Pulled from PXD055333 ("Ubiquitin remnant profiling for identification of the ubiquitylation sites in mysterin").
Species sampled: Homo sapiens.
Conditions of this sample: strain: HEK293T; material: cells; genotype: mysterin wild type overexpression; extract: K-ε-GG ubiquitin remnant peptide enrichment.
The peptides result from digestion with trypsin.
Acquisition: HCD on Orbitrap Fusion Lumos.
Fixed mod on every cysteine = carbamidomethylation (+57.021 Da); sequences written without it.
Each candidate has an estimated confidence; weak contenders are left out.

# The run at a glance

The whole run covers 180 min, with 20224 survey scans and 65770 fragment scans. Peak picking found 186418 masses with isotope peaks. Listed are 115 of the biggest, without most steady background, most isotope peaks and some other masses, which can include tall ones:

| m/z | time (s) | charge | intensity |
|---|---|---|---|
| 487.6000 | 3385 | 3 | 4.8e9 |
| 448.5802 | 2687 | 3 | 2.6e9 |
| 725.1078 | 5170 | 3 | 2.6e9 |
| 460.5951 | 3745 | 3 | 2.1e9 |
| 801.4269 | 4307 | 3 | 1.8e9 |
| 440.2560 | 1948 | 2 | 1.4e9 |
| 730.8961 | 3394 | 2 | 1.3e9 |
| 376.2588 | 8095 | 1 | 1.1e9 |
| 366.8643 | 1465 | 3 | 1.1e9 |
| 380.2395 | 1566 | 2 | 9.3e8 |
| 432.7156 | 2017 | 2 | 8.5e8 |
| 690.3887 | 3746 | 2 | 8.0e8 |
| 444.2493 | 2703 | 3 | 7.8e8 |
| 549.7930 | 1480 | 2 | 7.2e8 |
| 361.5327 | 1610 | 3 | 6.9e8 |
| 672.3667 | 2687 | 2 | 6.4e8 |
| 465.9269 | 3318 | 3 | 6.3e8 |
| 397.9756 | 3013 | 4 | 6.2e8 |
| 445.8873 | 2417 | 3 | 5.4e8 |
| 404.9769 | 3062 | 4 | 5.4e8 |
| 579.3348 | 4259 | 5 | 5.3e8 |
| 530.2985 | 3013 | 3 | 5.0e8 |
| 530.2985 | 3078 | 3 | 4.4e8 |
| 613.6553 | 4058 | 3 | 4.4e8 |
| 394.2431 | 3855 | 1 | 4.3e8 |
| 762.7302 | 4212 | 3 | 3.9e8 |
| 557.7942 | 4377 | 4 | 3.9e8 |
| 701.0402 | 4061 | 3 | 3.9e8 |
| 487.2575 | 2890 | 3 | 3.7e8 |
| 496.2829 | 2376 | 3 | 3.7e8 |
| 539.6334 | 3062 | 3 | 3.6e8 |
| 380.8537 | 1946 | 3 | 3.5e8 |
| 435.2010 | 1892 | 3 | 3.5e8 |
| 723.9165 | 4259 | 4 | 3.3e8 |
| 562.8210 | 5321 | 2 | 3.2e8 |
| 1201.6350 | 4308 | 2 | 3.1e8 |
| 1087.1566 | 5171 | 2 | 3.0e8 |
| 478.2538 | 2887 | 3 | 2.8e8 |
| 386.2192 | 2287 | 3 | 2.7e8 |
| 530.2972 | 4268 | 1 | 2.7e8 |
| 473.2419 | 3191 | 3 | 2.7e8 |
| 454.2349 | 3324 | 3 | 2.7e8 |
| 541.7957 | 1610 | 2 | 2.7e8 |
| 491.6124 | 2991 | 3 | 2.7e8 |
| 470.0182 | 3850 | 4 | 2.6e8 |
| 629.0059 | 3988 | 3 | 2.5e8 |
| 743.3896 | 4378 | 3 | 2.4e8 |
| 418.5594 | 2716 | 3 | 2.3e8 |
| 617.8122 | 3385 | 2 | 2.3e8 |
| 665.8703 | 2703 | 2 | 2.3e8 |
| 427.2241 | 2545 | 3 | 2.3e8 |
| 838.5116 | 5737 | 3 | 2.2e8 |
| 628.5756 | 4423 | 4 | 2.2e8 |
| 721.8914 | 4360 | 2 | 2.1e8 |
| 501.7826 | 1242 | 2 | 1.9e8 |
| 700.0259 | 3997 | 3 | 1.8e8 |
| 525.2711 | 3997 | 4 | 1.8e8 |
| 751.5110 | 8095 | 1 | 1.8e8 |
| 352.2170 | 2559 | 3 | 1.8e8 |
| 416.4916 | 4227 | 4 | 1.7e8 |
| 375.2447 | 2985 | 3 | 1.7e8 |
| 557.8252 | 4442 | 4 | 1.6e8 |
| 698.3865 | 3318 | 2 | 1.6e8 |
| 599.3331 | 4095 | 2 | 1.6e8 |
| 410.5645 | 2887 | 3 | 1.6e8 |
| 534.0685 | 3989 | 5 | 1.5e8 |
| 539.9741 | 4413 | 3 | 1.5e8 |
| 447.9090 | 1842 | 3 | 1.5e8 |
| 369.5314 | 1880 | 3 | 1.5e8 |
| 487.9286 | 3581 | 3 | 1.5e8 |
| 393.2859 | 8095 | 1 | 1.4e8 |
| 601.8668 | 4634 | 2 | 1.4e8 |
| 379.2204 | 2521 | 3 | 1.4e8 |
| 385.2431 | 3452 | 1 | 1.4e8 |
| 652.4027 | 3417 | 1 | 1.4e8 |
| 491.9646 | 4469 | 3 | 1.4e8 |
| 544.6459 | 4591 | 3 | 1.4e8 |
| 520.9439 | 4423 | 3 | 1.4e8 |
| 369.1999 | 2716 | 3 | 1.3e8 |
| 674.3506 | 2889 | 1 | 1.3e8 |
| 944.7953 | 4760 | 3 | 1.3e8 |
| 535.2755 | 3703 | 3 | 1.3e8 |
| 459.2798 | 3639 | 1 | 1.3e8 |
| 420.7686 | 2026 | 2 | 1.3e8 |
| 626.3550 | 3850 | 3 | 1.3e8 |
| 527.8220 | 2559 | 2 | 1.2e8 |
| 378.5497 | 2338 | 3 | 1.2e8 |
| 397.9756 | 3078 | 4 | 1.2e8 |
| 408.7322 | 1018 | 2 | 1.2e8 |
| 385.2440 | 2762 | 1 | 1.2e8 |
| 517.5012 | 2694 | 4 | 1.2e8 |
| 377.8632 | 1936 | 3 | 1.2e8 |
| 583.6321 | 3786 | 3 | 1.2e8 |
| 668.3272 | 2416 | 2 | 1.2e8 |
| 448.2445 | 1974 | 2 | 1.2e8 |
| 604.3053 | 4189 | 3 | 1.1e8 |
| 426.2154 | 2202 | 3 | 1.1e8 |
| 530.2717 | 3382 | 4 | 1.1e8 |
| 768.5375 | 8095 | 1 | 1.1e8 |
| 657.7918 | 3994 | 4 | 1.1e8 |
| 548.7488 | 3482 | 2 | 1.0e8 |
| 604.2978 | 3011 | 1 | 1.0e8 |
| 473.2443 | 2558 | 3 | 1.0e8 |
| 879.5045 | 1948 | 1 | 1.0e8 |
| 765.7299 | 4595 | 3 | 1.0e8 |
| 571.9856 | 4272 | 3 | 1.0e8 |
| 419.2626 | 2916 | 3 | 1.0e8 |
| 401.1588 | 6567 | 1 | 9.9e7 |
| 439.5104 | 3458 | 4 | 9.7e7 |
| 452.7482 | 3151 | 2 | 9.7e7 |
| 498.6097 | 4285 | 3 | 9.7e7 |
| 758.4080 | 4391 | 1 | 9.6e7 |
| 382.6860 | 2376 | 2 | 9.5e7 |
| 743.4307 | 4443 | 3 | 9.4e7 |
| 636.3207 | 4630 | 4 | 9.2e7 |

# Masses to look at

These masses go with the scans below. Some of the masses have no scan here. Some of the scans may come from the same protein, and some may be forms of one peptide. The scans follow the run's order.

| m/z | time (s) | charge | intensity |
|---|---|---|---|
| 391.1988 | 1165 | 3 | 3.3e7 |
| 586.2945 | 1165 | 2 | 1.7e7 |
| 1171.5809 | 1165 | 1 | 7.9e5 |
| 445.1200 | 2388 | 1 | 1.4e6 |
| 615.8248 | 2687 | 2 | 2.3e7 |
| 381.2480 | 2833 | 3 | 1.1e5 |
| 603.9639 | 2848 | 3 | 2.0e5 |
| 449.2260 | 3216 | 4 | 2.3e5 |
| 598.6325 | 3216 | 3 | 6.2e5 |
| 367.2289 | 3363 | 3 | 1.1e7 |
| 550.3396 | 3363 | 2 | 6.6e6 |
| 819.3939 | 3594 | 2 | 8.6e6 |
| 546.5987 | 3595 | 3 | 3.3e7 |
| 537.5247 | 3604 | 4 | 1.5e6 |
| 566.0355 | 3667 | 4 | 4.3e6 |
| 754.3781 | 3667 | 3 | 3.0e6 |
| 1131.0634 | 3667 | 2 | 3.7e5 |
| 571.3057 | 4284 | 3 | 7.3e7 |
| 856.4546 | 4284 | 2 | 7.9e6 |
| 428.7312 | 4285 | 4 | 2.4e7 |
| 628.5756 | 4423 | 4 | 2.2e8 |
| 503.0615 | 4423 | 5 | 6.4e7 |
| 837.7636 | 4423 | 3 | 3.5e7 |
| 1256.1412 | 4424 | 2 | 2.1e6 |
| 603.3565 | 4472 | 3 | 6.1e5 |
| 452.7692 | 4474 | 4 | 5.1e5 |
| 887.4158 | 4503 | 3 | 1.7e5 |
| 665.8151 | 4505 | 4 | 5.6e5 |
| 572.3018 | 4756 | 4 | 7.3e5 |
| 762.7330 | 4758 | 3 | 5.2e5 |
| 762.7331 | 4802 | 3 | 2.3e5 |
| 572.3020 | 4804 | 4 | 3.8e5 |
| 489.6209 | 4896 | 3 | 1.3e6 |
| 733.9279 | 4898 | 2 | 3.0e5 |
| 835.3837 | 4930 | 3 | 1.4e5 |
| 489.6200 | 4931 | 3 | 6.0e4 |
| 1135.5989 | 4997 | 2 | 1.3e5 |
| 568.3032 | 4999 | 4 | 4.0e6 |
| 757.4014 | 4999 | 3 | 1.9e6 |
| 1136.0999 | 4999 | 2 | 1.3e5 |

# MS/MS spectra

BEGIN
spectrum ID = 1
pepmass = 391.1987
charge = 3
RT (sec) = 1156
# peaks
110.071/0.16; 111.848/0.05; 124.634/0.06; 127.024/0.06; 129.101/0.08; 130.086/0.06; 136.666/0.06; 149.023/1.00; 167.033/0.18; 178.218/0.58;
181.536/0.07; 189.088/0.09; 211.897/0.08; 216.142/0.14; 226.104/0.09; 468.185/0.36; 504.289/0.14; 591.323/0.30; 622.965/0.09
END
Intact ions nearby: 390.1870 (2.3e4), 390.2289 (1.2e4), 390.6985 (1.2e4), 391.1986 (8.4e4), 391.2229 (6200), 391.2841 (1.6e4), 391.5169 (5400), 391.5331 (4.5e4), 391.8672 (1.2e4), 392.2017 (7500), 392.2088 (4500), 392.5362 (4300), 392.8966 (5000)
Possible sequences:
1. HSQDLSSK(+114.04)R (highly likely, 90%)
From: E3 ubiquitin-protein ligase RNF213 (RNF213, Q63HN8)
Peak labels: y3 at 504.289; y4 at 591.323; b4 at 468.185; imm. H at 110.071

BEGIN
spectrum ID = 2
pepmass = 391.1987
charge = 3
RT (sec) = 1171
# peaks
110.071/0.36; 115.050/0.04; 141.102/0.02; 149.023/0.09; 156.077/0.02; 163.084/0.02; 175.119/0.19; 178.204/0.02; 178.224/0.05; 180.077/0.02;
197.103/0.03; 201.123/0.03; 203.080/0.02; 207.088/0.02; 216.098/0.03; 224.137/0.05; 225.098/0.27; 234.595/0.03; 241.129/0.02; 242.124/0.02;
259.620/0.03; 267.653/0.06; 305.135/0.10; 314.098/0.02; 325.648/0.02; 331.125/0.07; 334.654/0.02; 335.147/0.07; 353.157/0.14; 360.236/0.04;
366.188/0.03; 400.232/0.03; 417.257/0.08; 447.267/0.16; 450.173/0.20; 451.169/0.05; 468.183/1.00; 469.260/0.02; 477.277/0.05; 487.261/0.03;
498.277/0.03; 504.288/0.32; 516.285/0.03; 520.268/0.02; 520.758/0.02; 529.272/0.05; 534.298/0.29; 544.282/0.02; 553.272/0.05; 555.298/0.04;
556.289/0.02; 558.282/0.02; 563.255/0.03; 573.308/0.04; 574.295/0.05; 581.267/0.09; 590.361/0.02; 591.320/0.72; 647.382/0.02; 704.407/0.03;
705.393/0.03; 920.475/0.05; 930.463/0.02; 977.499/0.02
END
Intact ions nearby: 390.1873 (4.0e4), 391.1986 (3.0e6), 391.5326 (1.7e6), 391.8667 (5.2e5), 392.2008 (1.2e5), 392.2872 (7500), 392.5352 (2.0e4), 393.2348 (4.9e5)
Same precursor as scan 1 and at about the same time. Shared peaks include that scan's b4, y3 and y4.
Possible sequences:
1. HSQDLSSK(+114.04)R (almost certain, 99%)
From: E3 ubiquitin-protein ligase RNF213 (RNF213, Q63HN8)
Peak labels: y1 at 175.119; y2 at 417.257; y3 at 504.288; y4 at 591.320; y5 at 704.407; b2 at 225.098; b3 at 353.157; b4 at 468.183; b4²⁺ at 234.595; b5 at 581.267; b6²⁺ at 334.654; y2-NH3 at 400.232; y3-NH3 at 487.261; y4-H2O at 573.308; y4-NH3 at 574.295; y7-NH3 at 930.463; b2-H2O at 207.088; b3-H2O at 335.147; b4-H2O at 450.173; b5-H2O at 563.255; b6-H2O²⁺ at 325.648; a2 at 197.103; a5 at 553.272; LS internal at 201.123; SQ internal at 216.098; SQD internal at 331.125; imm. H at 110.071

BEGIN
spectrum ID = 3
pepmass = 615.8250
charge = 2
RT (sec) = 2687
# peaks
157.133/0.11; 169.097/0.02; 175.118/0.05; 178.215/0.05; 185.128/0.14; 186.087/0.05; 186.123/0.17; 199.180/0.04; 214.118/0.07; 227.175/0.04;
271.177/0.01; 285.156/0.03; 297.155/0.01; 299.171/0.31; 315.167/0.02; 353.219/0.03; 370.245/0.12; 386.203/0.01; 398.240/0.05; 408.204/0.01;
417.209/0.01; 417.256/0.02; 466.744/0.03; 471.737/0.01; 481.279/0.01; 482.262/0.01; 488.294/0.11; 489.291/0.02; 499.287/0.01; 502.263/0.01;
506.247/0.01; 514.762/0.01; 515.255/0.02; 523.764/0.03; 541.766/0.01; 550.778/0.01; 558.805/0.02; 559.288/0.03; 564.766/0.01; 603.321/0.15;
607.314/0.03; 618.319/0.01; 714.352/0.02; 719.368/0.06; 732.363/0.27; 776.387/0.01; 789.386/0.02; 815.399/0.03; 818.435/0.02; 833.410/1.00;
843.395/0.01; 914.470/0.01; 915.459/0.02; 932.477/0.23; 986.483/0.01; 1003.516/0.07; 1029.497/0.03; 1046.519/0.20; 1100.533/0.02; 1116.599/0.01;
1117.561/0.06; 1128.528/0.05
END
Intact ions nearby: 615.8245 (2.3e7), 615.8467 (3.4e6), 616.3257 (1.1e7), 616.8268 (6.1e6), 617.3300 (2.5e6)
Possible sequences:
1. LANVTEDAK(+114.04)R (almost certain, 99%)
From: E3 ubiquitin-protein ligase RNF213 (RNF213, Q63HN8)
Peak labels: y1 at 175.118; y2 at 417.256; y3 at 488.294; y4 at 603.321; y5 at 732.363; y6 at 833.410; y6²⁺ at 417.209; y7 at 932.477; y7²⁺ at 466.744; y8 at 1046.519; y8²⁺ at 523.764; y9 at 1117.561; y9²⁺ at 559.288; b2 at 185.128; b3 at 299.171; b4 at 398.240; b5 at 499.287; y5-H2O at 714.352; y6-H2O at 815.399; y6-H2O²⁺ at 408.204; y7-H2O at 914.470; y7-NH3 at 915.459; y8-NH3 at 1029.497; y8-H2O²⁺ at 514.762; y8-NH3²⁺ at 515.255; y9-NH3 at 1100.533; b5-H2O at 481.279; b5-NH3 at 482.262; a2 at 157.133; a3 at 271.177; a4 at 370.245; parent-NH3²⁺ at 607.314; AN internal at 186.087; NV-CO internal at 186.123; NV internal at 214.118; ANV internal at 285.156; NVT-H2O internal at 297.155; NVT internal at 315.167; ANVT internal at 386.203

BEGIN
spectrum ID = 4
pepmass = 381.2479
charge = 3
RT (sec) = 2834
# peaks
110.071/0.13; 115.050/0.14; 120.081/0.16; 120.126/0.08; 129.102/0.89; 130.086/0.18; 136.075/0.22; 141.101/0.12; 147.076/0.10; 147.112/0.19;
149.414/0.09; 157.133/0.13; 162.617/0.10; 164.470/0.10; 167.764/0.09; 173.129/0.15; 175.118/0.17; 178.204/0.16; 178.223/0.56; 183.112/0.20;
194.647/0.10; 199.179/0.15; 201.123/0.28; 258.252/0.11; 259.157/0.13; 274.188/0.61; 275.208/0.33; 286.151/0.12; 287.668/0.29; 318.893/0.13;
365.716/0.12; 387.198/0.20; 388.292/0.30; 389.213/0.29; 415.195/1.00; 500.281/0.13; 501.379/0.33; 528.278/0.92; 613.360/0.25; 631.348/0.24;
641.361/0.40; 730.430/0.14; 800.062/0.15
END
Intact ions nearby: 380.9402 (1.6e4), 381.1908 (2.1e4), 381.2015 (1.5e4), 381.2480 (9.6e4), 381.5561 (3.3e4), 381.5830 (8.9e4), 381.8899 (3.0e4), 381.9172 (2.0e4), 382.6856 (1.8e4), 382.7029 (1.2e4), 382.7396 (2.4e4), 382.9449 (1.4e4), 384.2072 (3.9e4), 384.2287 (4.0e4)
Possible sequences:
1. REELLLLKK (almost certain, 99%)
From: E3 ubiquitin-protein ligase RNF213 (RNF213, Q63HN8)
Peak labels: y1 at 147.112; y2 at 275.208; y3 at 388.292; y3²⁺ at 194.647; y4 at 501.379; b2 at 286.151; b3 at 415.195; b4 at 528.278; b5 at 641.361; y1-H2O at 129.102; y1-NH3 at 130.086; a3 at 387.198; a4 at 500.281

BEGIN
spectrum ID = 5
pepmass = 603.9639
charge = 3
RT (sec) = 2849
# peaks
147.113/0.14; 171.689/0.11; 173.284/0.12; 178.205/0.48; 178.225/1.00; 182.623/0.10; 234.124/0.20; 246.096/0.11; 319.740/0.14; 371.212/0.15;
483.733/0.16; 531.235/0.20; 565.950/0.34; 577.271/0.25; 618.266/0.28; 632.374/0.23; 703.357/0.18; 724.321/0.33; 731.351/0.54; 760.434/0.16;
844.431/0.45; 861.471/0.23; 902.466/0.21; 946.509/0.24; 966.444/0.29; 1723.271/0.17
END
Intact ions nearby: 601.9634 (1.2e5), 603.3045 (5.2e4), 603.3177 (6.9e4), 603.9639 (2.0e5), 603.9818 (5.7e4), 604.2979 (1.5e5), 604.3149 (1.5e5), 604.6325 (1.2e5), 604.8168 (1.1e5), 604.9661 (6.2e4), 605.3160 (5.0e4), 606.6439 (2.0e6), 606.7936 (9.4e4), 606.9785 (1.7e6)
Possible sequences:
1. RCVDSLLK(+114.04)M(+15.99)CGNVK (almost certain, 99%)
From: E3 ubiquitin-protein ligase RNF213 (RNF213, Q63HN8)
Peak labels: y1 at 147.113; y5 at 577.271; y6 at 724.321; y7 at 966.444; y7²⁺ at 483.733; b4 at 531.235; b5 at 618.266; b6 at 731.351; b7 at 844.431; a6 at 703.357

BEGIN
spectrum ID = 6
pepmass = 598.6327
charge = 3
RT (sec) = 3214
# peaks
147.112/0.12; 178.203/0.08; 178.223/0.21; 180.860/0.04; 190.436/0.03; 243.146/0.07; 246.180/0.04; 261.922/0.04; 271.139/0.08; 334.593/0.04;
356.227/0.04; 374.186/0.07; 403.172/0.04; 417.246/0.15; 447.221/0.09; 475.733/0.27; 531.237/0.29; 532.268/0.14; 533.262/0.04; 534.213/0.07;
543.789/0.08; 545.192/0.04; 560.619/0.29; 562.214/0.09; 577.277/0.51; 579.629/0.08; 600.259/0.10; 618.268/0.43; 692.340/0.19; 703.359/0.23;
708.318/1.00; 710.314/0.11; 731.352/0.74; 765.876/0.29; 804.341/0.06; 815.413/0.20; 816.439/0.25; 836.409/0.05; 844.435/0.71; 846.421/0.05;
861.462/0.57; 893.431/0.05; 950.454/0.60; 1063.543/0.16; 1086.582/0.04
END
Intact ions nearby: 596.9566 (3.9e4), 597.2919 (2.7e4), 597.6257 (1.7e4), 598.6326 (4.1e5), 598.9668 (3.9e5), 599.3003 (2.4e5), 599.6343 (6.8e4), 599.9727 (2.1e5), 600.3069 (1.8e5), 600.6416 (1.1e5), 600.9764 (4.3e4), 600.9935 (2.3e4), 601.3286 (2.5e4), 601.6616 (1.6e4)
Compared with scan 5, this peptide measures about 15.99 Da lighter. Shared peaks include that scan's b4, b5, b6, b7, y1 and y5. Moved by the same mass, divided by the ion's charge: scan 5's y6 to 708.318, y7 to 950.454, y7²⁺ to 475.733.
Possible sequences:
1. RCVDSLLK(+114.04)MCGNVK (almost certain, 99%)
From: E3 ubiquitin-protein ligase RNF213 (RNF213, Q63HN8)
Peak labels: y1 at 147.112; y2 at 246.180; y4 at 417.246; y5 at 577.277; y6 at 708.318; y7 at 950.454; y7²⁺ at 475.733; y8 at 1063.543; y8²⁺ at 532.268; b4 at 531.237; b5 at 618.268; b6 at 731.352; b7 at 844.435; b8 at 1086.582; b8²⁺ at 543.789; b5-H2O at 600.259; a6 at 703.359; a7 at 816.439; GNV internal at 271.139; LK(+114.04) internal at 356.227; K(+114.04)M internal at 374.186

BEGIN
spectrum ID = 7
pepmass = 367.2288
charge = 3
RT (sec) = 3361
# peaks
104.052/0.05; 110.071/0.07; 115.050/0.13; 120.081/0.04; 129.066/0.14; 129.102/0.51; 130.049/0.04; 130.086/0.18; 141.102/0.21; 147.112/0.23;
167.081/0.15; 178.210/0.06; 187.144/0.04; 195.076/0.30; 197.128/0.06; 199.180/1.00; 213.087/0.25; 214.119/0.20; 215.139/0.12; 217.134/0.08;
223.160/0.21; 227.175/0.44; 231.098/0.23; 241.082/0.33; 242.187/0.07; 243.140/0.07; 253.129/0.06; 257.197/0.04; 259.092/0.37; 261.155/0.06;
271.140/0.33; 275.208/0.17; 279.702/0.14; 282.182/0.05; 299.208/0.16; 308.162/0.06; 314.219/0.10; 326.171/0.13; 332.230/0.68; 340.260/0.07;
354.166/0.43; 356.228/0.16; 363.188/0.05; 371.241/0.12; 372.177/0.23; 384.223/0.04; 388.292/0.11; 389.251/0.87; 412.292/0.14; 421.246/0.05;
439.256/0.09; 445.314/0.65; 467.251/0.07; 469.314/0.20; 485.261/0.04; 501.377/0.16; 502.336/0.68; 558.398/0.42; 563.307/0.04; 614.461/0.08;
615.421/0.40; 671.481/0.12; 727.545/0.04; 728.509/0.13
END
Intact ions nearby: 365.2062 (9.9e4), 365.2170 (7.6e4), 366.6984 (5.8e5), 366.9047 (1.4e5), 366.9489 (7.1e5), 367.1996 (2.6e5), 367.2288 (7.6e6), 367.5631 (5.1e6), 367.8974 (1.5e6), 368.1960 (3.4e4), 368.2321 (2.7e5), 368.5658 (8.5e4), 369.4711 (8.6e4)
Possible sequences:
1. EELLLLK(+114.04)K (almost certain, 99%)
From: E3 ubiquitin-protein ligase RNF213 (RNF213, Q63HN8)
Peak labels: y1 at 147.112; y2 at 389.251; y3 at 502.336; y4 at 615.421; y5 at 728.509; b2 at 259.092; b3 at 372.177; b4 at 485.261; y1-H2O at 129.102; y1-NH3 at 130.086; y2-H2O at 371.241; b2-H2O at 241.082; b3-H2O at 354.166; b4-H2O at 467.251; a2 at 231.098; LLL internal at 340.260; LLK(+114.04) internal at 469.314

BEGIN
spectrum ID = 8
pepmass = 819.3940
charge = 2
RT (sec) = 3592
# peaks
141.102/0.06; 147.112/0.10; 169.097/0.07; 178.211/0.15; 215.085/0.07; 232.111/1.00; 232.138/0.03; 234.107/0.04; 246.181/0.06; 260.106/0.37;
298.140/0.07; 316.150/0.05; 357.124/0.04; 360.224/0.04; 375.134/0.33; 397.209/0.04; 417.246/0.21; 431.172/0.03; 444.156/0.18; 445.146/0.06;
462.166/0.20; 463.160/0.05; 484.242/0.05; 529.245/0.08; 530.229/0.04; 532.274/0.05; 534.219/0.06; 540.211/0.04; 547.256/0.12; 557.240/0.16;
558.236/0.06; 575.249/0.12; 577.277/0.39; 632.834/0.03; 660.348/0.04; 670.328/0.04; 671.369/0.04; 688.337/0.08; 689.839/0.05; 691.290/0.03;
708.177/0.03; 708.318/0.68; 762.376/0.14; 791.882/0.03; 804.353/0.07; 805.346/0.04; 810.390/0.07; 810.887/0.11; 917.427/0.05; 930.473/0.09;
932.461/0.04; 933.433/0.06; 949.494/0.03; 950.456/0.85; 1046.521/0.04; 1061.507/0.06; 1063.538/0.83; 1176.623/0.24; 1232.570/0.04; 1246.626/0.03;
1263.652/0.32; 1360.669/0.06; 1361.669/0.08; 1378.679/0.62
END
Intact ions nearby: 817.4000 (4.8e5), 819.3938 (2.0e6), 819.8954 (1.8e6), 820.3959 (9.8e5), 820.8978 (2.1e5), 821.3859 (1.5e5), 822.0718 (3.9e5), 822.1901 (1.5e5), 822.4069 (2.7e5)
Relative to scan 6, the neutral mass is about 156.10 Da lighter. Recurring here: scan 6's y1, y2, y4, y5, y6, y7, y8 and y8²⁺. Shifted by that mass: that scan's b4 to 375.134 (b3 here), b5 to 462.166 (b4 here), b6 to 575.249 (b5 here), b7 to 688.337 (b6 here), b8 to 930.473 (b7 here).
Possible sequences:
1. CVDSLLK(+114.04)MCGNVK (almost certain, 99%)
From: E3 ubiquitin-protein ligase RNF213 (RNF213, Q63HN8)
Peak labels: y1 at 147.112; y2 at 246.181; y3 at 360.224; y4 at 417.246; y5 at 577.277; y6 at 708.318; y7 at 950.456; y8 at 1063.538; y8²⁺ at 532.274; y9 at 1176.623; y10 at 1263.652; y11 at 1378.679; y11²⁺ at 689.839; b2 at 260.106; b3 at 375.134; b4 at 462.166; b5 at 575.249; b6 at 688.337; b7 at 930.473; b8 at 1061.507; y6-NH3 at 691.290; y7-NH3 at 933.433; y8-NH3 at 1046.521; y10-NH3 at 1246.626; y11-H2O at 1360.669; y11-NH3 at 1361.669; b3-H2O at 357.124; b4-H2O at 444.156; b5-H2O at 557.240; b6-H2O at 670.328; a2 at 232.111; a5 at 547.256; parent-H2O²⁺ at 810.390; parent-NH3²⁺ at 810.887; DSL-H2O internal at 298.140; DSL internal at 316.150; CGNV internal at 431.172; K(+114.04)MC internal at 534.219

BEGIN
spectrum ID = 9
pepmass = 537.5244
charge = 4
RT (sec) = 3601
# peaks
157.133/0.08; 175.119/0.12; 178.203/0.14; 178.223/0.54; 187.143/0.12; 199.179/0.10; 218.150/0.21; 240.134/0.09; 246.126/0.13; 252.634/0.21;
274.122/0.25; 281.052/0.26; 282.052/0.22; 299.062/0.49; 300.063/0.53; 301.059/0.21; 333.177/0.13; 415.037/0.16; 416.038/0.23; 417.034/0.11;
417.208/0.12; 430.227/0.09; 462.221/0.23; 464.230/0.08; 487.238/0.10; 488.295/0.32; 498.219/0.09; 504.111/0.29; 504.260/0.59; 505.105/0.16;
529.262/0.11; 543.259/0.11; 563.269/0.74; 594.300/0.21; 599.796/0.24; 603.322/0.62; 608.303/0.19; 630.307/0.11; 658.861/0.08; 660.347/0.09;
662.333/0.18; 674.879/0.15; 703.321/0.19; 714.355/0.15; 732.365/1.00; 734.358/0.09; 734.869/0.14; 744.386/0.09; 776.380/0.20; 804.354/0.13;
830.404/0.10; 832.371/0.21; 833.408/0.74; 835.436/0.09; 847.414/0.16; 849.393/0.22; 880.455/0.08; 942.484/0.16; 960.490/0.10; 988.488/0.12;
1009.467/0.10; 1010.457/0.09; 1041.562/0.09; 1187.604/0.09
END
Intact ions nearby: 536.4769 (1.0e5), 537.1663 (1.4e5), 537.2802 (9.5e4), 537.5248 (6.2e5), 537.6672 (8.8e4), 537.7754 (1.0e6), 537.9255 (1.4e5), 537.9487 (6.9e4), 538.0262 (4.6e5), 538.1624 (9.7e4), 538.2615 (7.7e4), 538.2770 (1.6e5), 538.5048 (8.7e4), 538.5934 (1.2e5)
Against scan 3, this peptide measures about 916.43 Da heavier. Recurring here: scan 3's y1, y3, y4, y5, y6 and y6²⁺.
Possible sequences:
1. LCGTDEKILANVTEDAK(+114.04)R (highly likely, 90%)
From: E3 ubiquitin-protein ligase RNF213 (RNF213, Q63HN8)
Peak labels: y1 at 175.119; y3 at 488.295; y4 at 603.322; y5 at 732.365; y6 at 833.408; y6²⁺ at 417.208; b2 at 274.122; b7 at 804.354; b11²⁺ at 608.303; b15²⁺ at 830.404; y5-H2O at 714.355; b11-NH3²⁺ at 599.796; a2 at 246.126

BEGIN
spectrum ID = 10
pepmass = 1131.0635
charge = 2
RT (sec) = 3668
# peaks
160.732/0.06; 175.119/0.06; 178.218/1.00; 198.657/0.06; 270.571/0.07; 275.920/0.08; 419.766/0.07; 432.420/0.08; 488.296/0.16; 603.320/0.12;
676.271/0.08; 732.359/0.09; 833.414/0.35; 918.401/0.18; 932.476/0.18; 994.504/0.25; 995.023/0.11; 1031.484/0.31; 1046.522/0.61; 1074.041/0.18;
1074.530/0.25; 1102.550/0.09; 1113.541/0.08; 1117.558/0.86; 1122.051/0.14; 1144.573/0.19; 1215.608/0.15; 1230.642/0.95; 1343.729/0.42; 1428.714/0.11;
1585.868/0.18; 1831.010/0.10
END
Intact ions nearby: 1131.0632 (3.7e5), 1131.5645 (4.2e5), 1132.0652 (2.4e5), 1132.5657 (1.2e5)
Against scan 9, the neutral mass is about 114.04 Da heavier. Recurring here: scan 9's y1, y3, y4, y5 and y6. Moved by the same mass: scan 9's b7 to 918.401.
Possible sequences:
1. LCGTDEK(+114.04)ILANVTEDAK(+114.04)R (highly likely, 85%)
2. other (less likely, 15%)
From: E3 ubiquitin-protein ligase RNF213 (RNF213, Q63HN8)
Peak labels: y1 at 175.119; y3 at 488.296; y4 at 603.320; y5 at 732.359; y6 at 833.414; y7 at 932.476; y8 at 1046.522; y9 at 1117.558; y10 at 1230.642; y11 at 1343.729; y12 at 1585.868; y16²⁺ at 994.504; y17²⁺ at 1074.530; b6 at 676.271; b7 at 918.401; b8 at 1031.484; b9 at 1144.573; b10 at 1215.608; b12 at 1428.714; parent-H2O²⁺ at 1122.051

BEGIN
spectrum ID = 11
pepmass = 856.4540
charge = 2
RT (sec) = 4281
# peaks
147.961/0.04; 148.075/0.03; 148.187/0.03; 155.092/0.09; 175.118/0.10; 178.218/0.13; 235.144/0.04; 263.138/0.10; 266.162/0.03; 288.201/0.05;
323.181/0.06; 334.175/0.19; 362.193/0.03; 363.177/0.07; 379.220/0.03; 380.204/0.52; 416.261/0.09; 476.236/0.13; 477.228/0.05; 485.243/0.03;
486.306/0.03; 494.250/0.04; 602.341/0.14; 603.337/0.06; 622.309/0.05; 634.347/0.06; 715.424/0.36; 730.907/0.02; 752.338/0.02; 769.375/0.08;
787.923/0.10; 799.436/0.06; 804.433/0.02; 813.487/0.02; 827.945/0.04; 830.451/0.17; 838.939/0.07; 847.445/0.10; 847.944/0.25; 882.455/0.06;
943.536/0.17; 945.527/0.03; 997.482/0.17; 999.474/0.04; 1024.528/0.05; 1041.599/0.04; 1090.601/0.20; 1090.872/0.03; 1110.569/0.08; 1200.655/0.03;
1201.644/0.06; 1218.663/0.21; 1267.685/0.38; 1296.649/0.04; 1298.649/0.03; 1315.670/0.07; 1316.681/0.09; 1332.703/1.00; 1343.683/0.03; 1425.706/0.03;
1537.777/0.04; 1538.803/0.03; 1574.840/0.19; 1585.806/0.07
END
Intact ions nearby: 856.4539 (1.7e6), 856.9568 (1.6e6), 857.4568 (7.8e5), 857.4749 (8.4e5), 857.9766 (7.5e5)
Possible sequences:
1. HK(+114.04)NQFLDIWQLR (almost certain, 99%)
From: E3 ubiquitin-protein ligase RNF213 (RNF213, Q63HN8)
Peak labels: y1 at 175.118; y2 at 288.201; y3 at 416.261; y4 at 602.341; y5 at 715.424; y6 at 830.451; y7 at 943.536; y8 at 1090.601; y9 at 1218.663; y10 at 1332.703; y11 at 1574.840; y11²⁺ at 787.923; b2 at 380.204; b3 at 494.250; b4 at 622.309; b5 at 769.375; b6 at 882.455; b7 at 997.482; b8 at 1110.569; b9 at 1296.649; b11 at 1537.777; y9-H2O at 1200.655; y9-NH3 at 1201.644; y10-NH3 at 1315.670; b2-H2O at 362.193; b2-NH3 at 363.177; b3-H2O at 476.236; b5-NH3 at 752.338; parent-H2O²⁺ at 847.445; parent-NH3²⁺ at 847.944; K(+114.04)NQ internal at 485.243; y10-NH3 iso1 at 1316.681

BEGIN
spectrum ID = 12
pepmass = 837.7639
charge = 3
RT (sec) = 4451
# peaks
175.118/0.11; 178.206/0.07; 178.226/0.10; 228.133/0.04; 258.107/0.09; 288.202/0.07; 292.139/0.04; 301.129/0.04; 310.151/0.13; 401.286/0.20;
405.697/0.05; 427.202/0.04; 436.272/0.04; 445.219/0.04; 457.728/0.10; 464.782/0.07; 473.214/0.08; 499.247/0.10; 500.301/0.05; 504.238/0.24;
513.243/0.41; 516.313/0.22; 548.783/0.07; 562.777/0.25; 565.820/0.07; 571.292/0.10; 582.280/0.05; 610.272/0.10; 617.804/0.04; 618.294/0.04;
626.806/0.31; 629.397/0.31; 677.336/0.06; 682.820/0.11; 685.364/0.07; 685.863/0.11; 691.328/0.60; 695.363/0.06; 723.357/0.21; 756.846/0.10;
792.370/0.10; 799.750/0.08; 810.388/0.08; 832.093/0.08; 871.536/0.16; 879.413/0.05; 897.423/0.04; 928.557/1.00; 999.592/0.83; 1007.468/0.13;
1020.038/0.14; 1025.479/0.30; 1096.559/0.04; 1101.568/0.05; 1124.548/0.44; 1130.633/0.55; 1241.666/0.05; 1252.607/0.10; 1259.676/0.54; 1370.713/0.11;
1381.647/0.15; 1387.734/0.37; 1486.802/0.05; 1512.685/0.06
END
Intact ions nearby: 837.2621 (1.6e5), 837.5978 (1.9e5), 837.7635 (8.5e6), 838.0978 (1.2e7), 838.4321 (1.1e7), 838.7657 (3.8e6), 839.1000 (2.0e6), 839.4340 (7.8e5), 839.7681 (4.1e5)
Possible sequences:
1. ATHYHLSSQVQEMAGK(+114.04)IDLLR (almost certain, 99%)
From: E3 ubiquitin-protein ligase RNF213 (RNF213, Q63HN8)
Peak labels: y1 at 175.118; y2 at 288.202; y3 at 401.286; y4 at 516.313; y5 at 629.397; y6 at 871.536; y6²⁺ at 436.272; y7 at 928.557; y7²⁺ at 464.782; y8 at 999.592; y8²⁺ at 500.301; y9 at 1130.633; y9²⁺ at 565.820; y10 at 1259.676; y11 at 1387.734; y12 at 1486.802; y17²⁺ at 1020.038; y18²⁺ at 1101.568; b3 at 310.151; b4 at 473.214; b5 at 610.272; b6 at 723.357; b7 at 810.388; b7²⁺ at 405.697; b8 at 897.423; b9 at 1025.479; b9²⁺ at 513.243; b10 at 1124.548; b10²⁺ at 562.777; b11 at 1252.607; b11²⁺ at 626.806; b12 at 1381.647; b12²⁺ at 691.328; b13 at 1512.685; b13²⁺ at 756.846; b14²⁺ at 792.370; y10-H2O at 1241.666; y11-NH3 at 1370.713; y11-H2O²⁺ at 685.364; y11-NH3²⁺ at 685.863; b3-H2O at 292.139; b8-H2O at 879.413; b9-H2O at 1007.468; b9-H2O²⁺ at 504.238; b11-H2O²⁺ at 617.804; b11-NH3²⁺ at 618.294; b12-NH3²⁺ at 682.820; a4 at 445.219; a5 at 582.280; a6 at 695.363; a10 at 1096.559; parent-NH3³⁺ at 832.093; QV internal at 228.133; QE internal at 258.107; HY internal at 301.129

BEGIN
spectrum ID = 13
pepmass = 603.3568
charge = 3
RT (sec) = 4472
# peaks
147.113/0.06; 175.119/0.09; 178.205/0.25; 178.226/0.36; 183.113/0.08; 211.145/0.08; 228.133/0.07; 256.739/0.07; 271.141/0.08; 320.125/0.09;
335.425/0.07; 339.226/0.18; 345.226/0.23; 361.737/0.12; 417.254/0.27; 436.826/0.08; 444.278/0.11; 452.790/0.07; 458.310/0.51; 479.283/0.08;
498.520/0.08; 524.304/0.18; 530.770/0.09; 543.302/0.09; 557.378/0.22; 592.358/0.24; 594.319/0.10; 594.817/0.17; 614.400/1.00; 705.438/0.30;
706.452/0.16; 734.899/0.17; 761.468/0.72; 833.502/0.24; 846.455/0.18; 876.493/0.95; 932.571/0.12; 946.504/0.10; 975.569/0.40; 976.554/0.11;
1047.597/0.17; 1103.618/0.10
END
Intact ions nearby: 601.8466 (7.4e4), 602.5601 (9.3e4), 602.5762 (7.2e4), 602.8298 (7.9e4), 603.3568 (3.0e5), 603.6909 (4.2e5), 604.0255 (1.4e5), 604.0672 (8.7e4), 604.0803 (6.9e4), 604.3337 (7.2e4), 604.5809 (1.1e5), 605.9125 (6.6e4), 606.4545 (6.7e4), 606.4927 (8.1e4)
Possible sequences:
1. VK(+114.04)HLIQVDFGVLAVR (almost certain, 99%)
From: E3 ubiquitin-protein ligase RNF213 (RNF213, Q63HN8)
Peak labels: y1 at 175.119; y3 at 345.226; y4 at 458.310; y5 at 557.378; y6 at 614.400; y7 at 761.468; y8 at 876.493; y9 at 975.569; y10 at 1103.618; b4 at 592.358; b5 at 705.438; b6 at 833.502; b6²⁺ at 417.254; b7 at 932.571; b8 at 1047.597; b8²⁺ at 524.304; y9-H2O²⁺ at 479.283; QV internal at 228.133; DFG internal at 320.125

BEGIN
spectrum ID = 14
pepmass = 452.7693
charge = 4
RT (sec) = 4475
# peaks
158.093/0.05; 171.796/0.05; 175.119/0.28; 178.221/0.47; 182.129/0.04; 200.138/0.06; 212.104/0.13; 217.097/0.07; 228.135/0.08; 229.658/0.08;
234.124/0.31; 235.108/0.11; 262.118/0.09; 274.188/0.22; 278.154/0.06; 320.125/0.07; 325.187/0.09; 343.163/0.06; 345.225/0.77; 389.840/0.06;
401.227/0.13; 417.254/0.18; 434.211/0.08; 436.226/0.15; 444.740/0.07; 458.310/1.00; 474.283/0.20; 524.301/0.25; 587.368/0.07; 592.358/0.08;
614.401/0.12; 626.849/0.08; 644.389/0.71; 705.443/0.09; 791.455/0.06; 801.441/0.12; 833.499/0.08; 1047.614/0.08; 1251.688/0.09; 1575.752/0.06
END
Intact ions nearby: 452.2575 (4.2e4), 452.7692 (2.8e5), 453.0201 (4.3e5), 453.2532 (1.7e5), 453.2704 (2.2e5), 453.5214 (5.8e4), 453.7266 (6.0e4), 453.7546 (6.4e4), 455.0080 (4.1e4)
Same neutral mass as scan 13, at another charge and at about the same time. The peaks in common include that scan's b5, b6, b6²⁺, b8²⁺, y1, y3, y4 and y6.
Possible sequences:
1. VK(+114.04)HLIQVDFGVLAVR (almost certain, 99%)
From: E3 ubiquitin-protein ligase RNF213 (RNF213, Q63HN8)
Peak labels: y1 at 175.119; y2 at 274.188; y3 at 345.225; y4 at 458.310; y4²⁺ at 229.658; y6 at 614.401; b4 at 592.358; b5 at 705.443; b6 at 833.499; b6²⁺ at 417.254; b8²⁺ at 524.301; b10 at 1251.688; y1-NH3 at 158.093; b2-NH3 at 325.187; QV-CO internal at 200.138; QV internal at 228.135; DFG internal at 320.125; QVD internal at 343.163

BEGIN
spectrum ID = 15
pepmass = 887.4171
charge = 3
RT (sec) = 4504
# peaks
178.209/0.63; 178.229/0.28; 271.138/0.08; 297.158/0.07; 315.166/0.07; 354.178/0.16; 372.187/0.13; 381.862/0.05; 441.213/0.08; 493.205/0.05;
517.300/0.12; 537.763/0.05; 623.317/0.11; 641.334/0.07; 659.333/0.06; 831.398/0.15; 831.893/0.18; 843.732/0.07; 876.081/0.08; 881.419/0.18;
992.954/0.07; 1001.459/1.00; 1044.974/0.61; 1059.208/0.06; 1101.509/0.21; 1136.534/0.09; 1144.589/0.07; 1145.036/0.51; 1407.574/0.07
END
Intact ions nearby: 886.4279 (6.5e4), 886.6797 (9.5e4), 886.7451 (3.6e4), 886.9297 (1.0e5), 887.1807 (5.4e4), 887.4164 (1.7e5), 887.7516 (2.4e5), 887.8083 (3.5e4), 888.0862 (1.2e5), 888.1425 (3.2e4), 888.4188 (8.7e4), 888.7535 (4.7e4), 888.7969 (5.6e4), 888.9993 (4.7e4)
Possible sequences:
1. EK(+114.04)SLSPQDEQCAVEEALDWRR (highly likely, 90%)
From: E3 ubiquitin-protein ligase RNF213 (RNF213, Q63HN8)
Peak labels: y3 at 517.300; y8²⁺ at 537.763; y13²⁺ at 831.398; y16²⁺ at 1001.459; y17²⁺ at 1044.974; y18²⁺ at 1101.509; y19²⁺ at 1145.036; b2 at 372.187; b5 at 659.333; y16-NH3²⁺ at 992.954; y19-NH3²⁺ at 1136.534; b2-H2O at 354.178; b3-H2O at 441.213; b5-H2O at 641.334; parent-H2O³⁺ at 881.419; y13²⁺ iso1 at 831.893

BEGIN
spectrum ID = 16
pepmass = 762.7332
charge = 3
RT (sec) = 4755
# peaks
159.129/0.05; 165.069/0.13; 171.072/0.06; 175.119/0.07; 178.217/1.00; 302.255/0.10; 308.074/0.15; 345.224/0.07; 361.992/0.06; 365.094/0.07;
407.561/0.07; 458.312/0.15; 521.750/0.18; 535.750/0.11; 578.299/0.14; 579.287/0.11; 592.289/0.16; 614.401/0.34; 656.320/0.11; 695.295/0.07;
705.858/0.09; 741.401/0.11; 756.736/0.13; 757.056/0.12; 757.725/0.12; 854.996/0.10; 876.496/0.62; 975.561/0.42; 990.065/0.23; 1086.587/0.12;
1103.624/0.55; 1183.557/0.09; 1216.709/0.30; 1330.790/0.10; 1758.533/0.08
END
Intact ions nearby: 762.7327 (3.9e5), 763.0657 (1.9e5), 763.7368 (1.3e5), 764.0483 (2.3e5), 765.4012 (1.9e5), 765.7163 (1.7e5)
Against scan 13, this peptide measures about 478.13 Da heavier. The peaks in common include that scan's y1, y3, y4, y6, y8, y9 and y10. Moved by the same mass, divided by the ion's charge: scan 13's b5 to 1183.557 (b9 here), b6²⁺ to 656.320 (b10²⁺ here).
Possible sequences:
1. M(+15.99)CGNVK(+114.04)HLIQVDFGVLAVR (almost certain, 99%)
From: E3 ubiquitin-protein ligase RNF213 (RNF213, Q63HN8)
Peak labels: y1 at 175.119; y3 at 345.224; y4 at 458.312; y6 at 614.401; y8 at 876.496; y9 at 975.561; y10 at 1103.624; y11 at 1216.709; y14²⁺ at 854.996; y17²⁺ at 990.065; b2 at 308.074; b3 at 365.094; b8²⁺ at 535.750; b9 at 1183.557; b9²⁺ at 592.289; b10²⁺ at 656.320; b11²⁺ at 705.858; y10-NH3 at 1086.587; parent-CH4SO³⁺ at 741.401; parent-H2O³⁺ at 756.736; parent-NH3³⁺ at 757.056

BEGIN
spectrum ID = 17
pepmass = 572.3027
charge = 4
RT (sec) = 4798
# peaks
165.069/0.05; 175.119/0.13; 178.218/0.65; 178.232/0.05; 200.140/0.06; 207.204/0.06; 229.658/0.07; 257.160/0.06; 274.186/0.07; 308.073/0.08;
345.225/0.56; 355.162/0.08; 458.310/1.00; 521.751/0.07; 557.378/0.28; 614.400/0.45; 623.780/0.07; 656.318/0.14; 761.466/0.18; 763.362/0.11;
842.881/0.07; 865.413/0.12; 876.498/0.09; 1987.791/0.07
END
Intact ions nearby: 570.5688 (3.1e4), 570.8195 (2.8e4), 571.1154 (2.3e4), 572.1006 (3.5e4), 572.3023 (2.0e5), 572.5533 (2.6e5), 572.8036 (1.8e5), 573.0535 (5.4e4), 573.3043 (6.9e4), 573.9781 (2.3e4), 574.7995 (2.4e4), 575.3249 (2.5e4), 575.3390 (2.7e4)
Same neutral mass as scan 16, at another charge. Shared peaks include that scan's b2, b10²⁺, y1, y3, y4, y6 and y8.
Possible sequences:
1. M(+15.99)CGNVK(+114.04)HLIQVDFGVLAVR (almost certain, 99%)
From: E3 ubiquitin-protein ligase RNF213 (RNF213, Q63HN8)
Peak labels: y1 at 175.119; y2 at 274.186; y3 at 345.225; y4 at 458.310; y4²⁺ at 229.658; y5 at 557.378; y6 at 614.400; y7 at 761.466; y8 at 876.498; b2 at 308.073; b10²⁺ at 656.318; b12²⁺ at 763.362; b14²⁺ at 865.413; y2-NH3 at 257.160

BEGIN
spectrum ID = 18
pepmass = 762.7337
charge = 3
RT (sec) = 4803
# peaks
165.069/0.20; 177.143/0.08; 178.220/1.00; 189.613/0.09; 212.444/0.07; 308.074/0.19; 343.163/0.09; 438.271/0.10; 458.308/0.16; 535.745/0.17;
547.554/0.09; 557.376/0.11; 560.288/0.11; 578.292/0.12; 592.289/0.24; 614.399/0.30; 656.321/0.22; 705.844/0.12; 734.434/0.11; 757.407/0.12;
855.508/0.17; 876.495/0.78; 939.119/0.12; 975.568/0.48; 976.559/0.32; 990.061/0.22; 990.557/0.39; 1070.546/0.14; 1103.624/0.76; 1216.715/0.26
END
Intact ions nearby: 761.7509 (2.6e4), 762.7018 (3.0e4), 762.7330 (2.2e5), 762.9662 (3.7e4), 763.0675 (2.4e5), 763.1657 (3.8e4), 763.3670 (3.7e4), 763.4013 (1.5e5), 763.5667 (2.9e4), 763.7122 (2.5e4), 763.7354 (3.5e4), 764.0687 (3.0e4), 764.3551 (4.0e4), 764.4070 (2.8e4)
The same precursor as scan 16. Shared peaks include that scan's b11²⁺, y4, y6, y8, y9, y10, y11 and y17²⁺.
Possible sequences:
1. M(+15.99)CGNVK(+114.04)HLIQVDFGVLAVR (highly likely, 90%)
From: E3 ubiquitin-protein ligase RNF213 (RNF213, Q63HN8)
Peak labels: y4 at 458.308; y5 at 557.376; y6 at 614.399; y8 at 876.495; y9 at 975.568; y10 at 1103.624; y11 at 1216.715; y17²⁺ at 990.061; b2 at 308.074; b8²⁺ at 535.745; b9²⁺ at 592.289; b10²⁺ at 656.321; b11²⁺ at 705.844; QVD internal at 343.163; y17²⁺ iso1 at 990.557

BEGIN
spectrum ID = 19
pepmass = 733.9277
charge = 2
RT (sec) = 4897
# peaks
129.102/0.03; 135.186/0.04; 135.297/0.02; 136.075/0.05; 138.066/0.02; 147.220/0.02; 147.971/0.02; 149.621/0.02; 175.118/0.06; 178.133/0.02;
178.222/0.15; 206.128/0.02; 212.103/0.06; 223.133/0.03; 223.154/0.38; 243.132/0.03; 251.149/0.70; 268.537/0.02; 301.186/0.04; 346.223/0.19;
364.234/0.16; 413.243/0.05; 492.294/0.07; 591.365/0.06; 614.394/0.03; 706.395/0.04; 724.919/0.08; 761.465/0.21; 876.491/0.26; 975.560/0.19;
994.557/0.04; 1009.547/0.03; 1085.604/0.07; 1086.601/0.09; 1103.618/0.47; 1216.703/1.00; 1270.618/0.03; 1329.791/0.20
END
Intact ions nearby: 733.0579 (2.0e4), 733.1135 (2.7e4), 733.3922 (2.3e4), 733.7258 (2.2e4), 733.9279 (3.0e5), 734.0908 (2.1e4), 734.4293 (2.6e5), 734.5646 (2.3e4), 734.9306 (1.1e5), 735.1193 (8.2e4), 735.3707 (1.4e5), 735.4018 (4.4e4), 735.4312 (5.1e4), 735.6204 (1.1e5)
Compared with scan 14, this peptide measures about 341.21 Da lighter. Recurring here: that scan's y1 and y6. Moved by the same mass: scan 14's b4 to 251.149 (b2 here), b5 to 364.234 (b3 here), b6 to 492.294 (b4 here).
Possible sequences:
1. HLIQVDFGVLAVR (almost certain, 99%)
From: E3 ubiquitin-protein ligase RNF213 (RNF213, Q63HN8)
Peak labels: y1 at 175.118; y6 at 614.394; y7 at 761.465; y8 at 876.491; y9 at 975.560; y10 at 1103.618; y11 at 1216.703; y12 at 1329.791; b2 at 251.149; b3 at 364.234; b4 at 492.294; b5 at 591.365; b6 at 706.395; b9 at 1009.547; y10-H2O at 1085.604; y10-NH3 at 1086.601; b3-H2O at 346.223; a2 at 223.154; parent-H2O²⁺ at 724.919

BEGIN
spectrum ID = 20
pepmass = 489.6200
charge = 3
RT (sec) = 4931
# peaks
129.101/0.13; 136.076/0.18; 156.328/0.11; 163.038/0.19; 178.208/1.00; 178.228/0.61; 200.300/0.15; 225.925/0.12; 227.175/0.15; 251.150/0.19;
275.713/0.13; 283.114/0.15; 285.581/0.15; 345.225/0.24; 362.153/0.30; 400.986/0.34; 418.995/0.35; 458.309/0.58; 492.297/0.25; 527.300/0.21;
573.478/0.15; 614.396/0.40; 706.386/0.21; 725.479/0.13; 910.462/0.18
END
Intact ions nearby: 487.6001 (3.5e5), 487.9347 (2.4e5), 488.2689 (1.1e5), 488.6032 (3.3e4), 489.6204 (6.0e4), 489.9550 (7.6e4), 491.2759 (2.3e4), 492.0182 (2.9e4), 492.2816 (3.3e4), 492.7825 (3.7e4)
The same neutral mass as scan 19, at another charge. Recurring here: scan 19's b2, b4, b6 and y6.
Possible sequences:
1. HLIQVDFGVLAVR (almost certain, 99%)
From: E3 ubiquitin-protein ligase RNF213 (RNF213, Q63HN8)
Peak labels: y3 at 345.225; y4 at 458.309; y6 at 614.396; b2 at 251.150; b4 at 492.297; b6 at 706.386; b8 at 910.462

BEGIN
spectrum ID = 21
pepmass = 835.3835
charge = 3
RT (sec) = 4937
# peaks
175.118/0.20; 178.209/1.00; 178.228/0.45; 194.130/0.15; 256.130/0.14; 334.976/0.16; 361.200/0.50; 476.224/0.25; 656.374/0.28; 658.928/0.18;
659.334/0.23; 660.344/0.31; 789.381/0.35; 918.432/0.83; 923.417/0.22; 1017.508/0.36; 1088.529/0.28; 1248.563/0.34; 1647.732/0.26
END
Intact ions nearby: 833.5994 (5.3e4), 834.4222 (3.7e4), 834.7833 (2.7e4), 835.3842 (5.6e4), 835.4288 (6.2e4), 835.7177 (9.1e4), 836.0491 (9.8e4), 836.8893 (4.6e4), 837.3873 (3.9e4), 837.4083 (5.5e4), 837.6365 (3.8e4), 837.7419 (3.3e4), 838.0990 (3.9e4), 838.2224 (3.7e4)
Compared with scan 15, this peptide measures about 156.10 Da lighter. The peaks in common include that scan's b5. Moved by the same mass, divided by the ion's charge: that scan's y3 to 361.200 (y2 here), y16²⁺ to 923.417 (y15²⁺ here).
Possible sequences:
1. EK(+114.04)SLSPQDEQCAVEEALDWR (almost certain, 99%)
From: E3 ubiquitin-protein ligase RNF213 (RNF213, Q63HN8)
Peak labels: y1 at 175.118; y2 at 361.200; y3 at 476.224; y5 at 660.344; y6 at 789.381; y7 at 918.432; y8 at 1017.508; y9 at 1088.529; y10 at 1248.563; y15²⁺ at 923.417; b5 at 659.334

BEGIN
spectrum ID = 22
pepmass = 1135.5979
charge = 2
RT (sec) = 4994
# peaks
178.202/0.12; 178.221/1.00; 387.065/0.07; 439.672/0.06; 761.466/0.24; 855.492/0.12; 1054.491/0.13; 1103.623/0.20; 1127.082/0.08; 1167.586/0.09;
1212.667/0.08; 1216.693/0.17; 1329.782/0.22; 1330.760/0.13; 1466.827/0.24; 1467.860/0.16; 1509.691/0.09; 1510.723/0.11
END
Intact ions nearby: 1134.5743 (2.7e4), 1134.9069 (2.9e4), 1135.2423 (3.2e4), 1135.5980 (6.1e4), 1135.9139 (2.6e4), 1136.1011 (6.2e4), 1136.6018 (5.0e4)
Relative to scan 16, the neutral mass is about 16.00 Da lighter. Recurring here: that scan's y10 and y11. Shifted by that mass: that scan's b9 to 1167.586.
Possible sequences:
1. MCGNVK(+114.04)HLIQVDFGVLAVR (highly likely, 90%)
From: E3 ubiquitin-protein ligase RNF213 (RNF213, Q63HN8)
Peak labels: y7 at 761.466; y10 at 1103.623; y11 at 1216.693; y12 at 1329.782; y13 at 1466.827; b8 at 1054.491; b9 at 1167.586; parent-NH3²⁺ at 1127.082

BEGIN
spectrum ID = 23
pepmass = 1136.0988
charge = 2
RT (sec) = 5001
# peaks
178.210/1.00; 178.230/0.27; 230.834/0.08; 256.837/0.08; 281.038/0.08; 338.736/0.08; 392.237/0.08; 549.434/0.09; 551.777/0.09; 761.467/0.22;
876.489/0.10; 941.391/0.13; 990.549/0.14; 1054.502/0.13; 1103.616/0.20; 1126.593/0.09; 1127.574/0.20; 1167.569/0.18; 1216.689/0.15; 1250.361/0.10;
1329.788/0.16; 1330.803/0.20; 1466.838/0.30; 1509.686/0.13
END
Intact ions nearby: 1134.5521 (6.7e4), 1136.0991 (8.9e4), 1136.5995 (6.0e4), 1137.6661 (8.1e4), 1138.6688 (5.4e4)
Possible sequences:
1. MCGNVK(+114.04)HLIQVDFGVLAVR selected as M+1 (highly likely, 90%)
From: E3 ubiquitin-protein ligase RNF213 (RNF213, Q63HN8)
Peak labels: y7 at 761.467; y8 at 876.489; y10 at 1103.616; y11 at 1216.689; y12 at 1329.788; y13 at 1466.838; b7 at 941.391; b8 at 1054.502; b9 at 1167.569; parent-H2O²⁺ at 1126.593; y12 iso1 at 1330.803

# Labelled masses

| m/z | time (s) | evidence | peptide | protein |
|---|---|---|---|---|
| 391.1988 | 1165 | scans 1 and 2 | HSQDLSSK(+114.04)R | RNF213 |
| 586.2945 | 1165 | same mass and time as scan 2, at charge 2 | HSQDLSSK(+114.04)R | RNF213 |
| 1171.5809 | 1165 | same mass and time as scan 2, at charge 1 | HSQDLSSK(+114.04)R | RNF213 |
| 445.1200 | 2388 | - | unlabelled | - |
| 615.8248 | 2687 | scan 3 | LANVTEDAK(+114.04)R | RNF213 |
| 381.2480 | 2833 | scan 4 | REELLLLKK | RNF213 |
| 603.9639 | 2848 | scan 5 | RCVDSLLK(+114.04)M(+15.99)CGNVK | RNF213 |
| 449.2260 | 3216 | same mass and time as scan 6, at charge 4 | RCVDSLLK(+114.04)MCGNVK | RNF213 |
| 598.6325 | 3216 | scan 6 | RCVDSLLK(+114.04)MCGNVK | RNF213 |
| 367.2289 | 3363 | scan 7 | EELLLLK(+114.04)K | RNF213 |
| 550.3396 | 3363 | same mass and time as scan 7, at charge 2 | EELLLLK(+114.04)K | RNF213 |
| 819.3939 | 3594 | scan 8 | CVDSLLK(+114.04)MCGNVK | RNF213 |
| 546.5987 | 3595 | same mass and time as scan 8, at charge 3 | CVDSLLK(+114.04)MCGNVK | RNF213 |
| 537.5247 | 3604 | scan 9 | LCGTDEKILANVTEDAK(+114.04)R | RNF213 |
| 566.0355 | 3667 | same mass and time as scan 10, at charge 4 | LCGTDEK(+114.04)ILANVTEDAK(+114.04)R | RNF213 |
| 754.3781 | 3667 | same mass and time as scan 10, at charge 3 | LCGTDEK(+114.04)ILANVTEDAK(+114.04)R | RNF213 |
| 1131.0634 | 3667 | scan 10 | LCGTDEK(+114.04)ILANVTEDAK(+114.04)R | RNF213 |
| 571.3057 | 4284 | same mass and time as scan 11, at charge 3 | HK(+114.04)NQFLDIWQLR | RNF213 |
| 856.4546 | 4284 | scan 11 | HK(+114.04)NQFLDIWQLR | RNF213 |
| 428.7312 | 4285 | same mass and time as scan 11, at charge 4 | HK(+114.04)NQFLDIWQLR | RNF213 |
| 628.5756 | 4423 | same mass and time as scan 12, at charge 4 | ATHYHLSSQVQEMAGK(+114.04)IDLLR | RNF213 |
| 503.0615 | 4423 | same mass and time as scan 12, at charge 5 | ATHYHLSSQVQEMAGK(+114.04)IDLLR | RNF213 |
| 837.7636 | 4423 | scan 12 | ATHYHLSSQVQEMAGK(+114.04)IDLLR | RNF213 |
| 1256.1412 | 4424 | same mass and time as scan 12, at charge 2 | ATHYHLSSQVQEMAGK(+114.04)IDLLR | RNF213 |
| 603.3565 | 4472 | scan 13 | VK(+114.04)HLIQVDFGVLAVR | RNF213 |
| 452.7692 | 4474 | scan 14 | VK(+114.04)HLIQVDFGVLAVR | RNF213 |
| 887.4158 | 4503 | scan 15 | EK(+114.04)SLSPQDEQCAVEEALDWRR | RNF213 |
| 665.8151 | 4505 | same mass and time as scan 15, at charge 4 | EK(+114.04)SLSPQDEQCAVEEALDWRR | RNF213 |
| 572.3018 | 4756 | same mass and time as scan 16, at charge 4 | M(+15.99)CGNVK(+114.04)HLIQVDFGVLAVR | RNF213 |
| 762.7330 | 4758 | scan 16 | M(+15.99)CGNVK(+114.04)HLIQVDFGVLAVR | RNF213 |
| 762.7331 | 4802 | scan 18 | M(+15.99)CGNVK(+114.04)HLIQVDFGVLAVR | RNF213 |
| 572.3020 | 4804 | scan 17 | M(+15.99)CGNVK(+114.04)HLIQVDFGVLAVR | RNF213 |
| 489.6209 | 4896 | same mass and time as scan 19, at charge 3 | HLIQVDFGVLAVR | RNF213 |
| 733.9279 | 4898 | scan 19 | HLIQVDFGVLAVR | RNF213 |
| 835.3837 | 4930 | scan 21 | EK(+114.04)SLSPQDEQCAVEEALDWR | RNF213 |
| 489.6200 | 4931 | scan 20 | HLIQVDFGVLAVR | RNF213 |
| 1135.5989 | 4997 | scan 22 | MCGNVK(+114.04)HLIQVDFGVLAVR | RNF213 |
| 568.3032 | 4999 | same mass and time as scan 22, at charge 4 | MCGNVK(+114.04)HLIQVDFGVLAVR | RNF213 |
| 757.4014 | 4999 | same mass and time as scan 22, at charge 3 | MCGNVK(+114.04)HLIQVDFGVLAVR | RNF213 |
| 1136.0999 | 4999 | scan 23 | MCGNVK(+114.04)HLIQVDFGVLAVR selected as M+1 | RNF213 |

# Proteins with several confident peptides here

- Scans 1, 2, 3, 4, 5, 6, 7, 8, 9, 10, 11, 12, 13, 14, 15, 16, 17, 18, 19, 20, 21, 22 and 23: 14 peptides of E3 ubiquitin-protein ligase RNF213 (RNF213, Q63HN8). These scans cover residues 1063-1080, 1112-1152, 1155-1190 and 1208-1228 of its 5207 residues.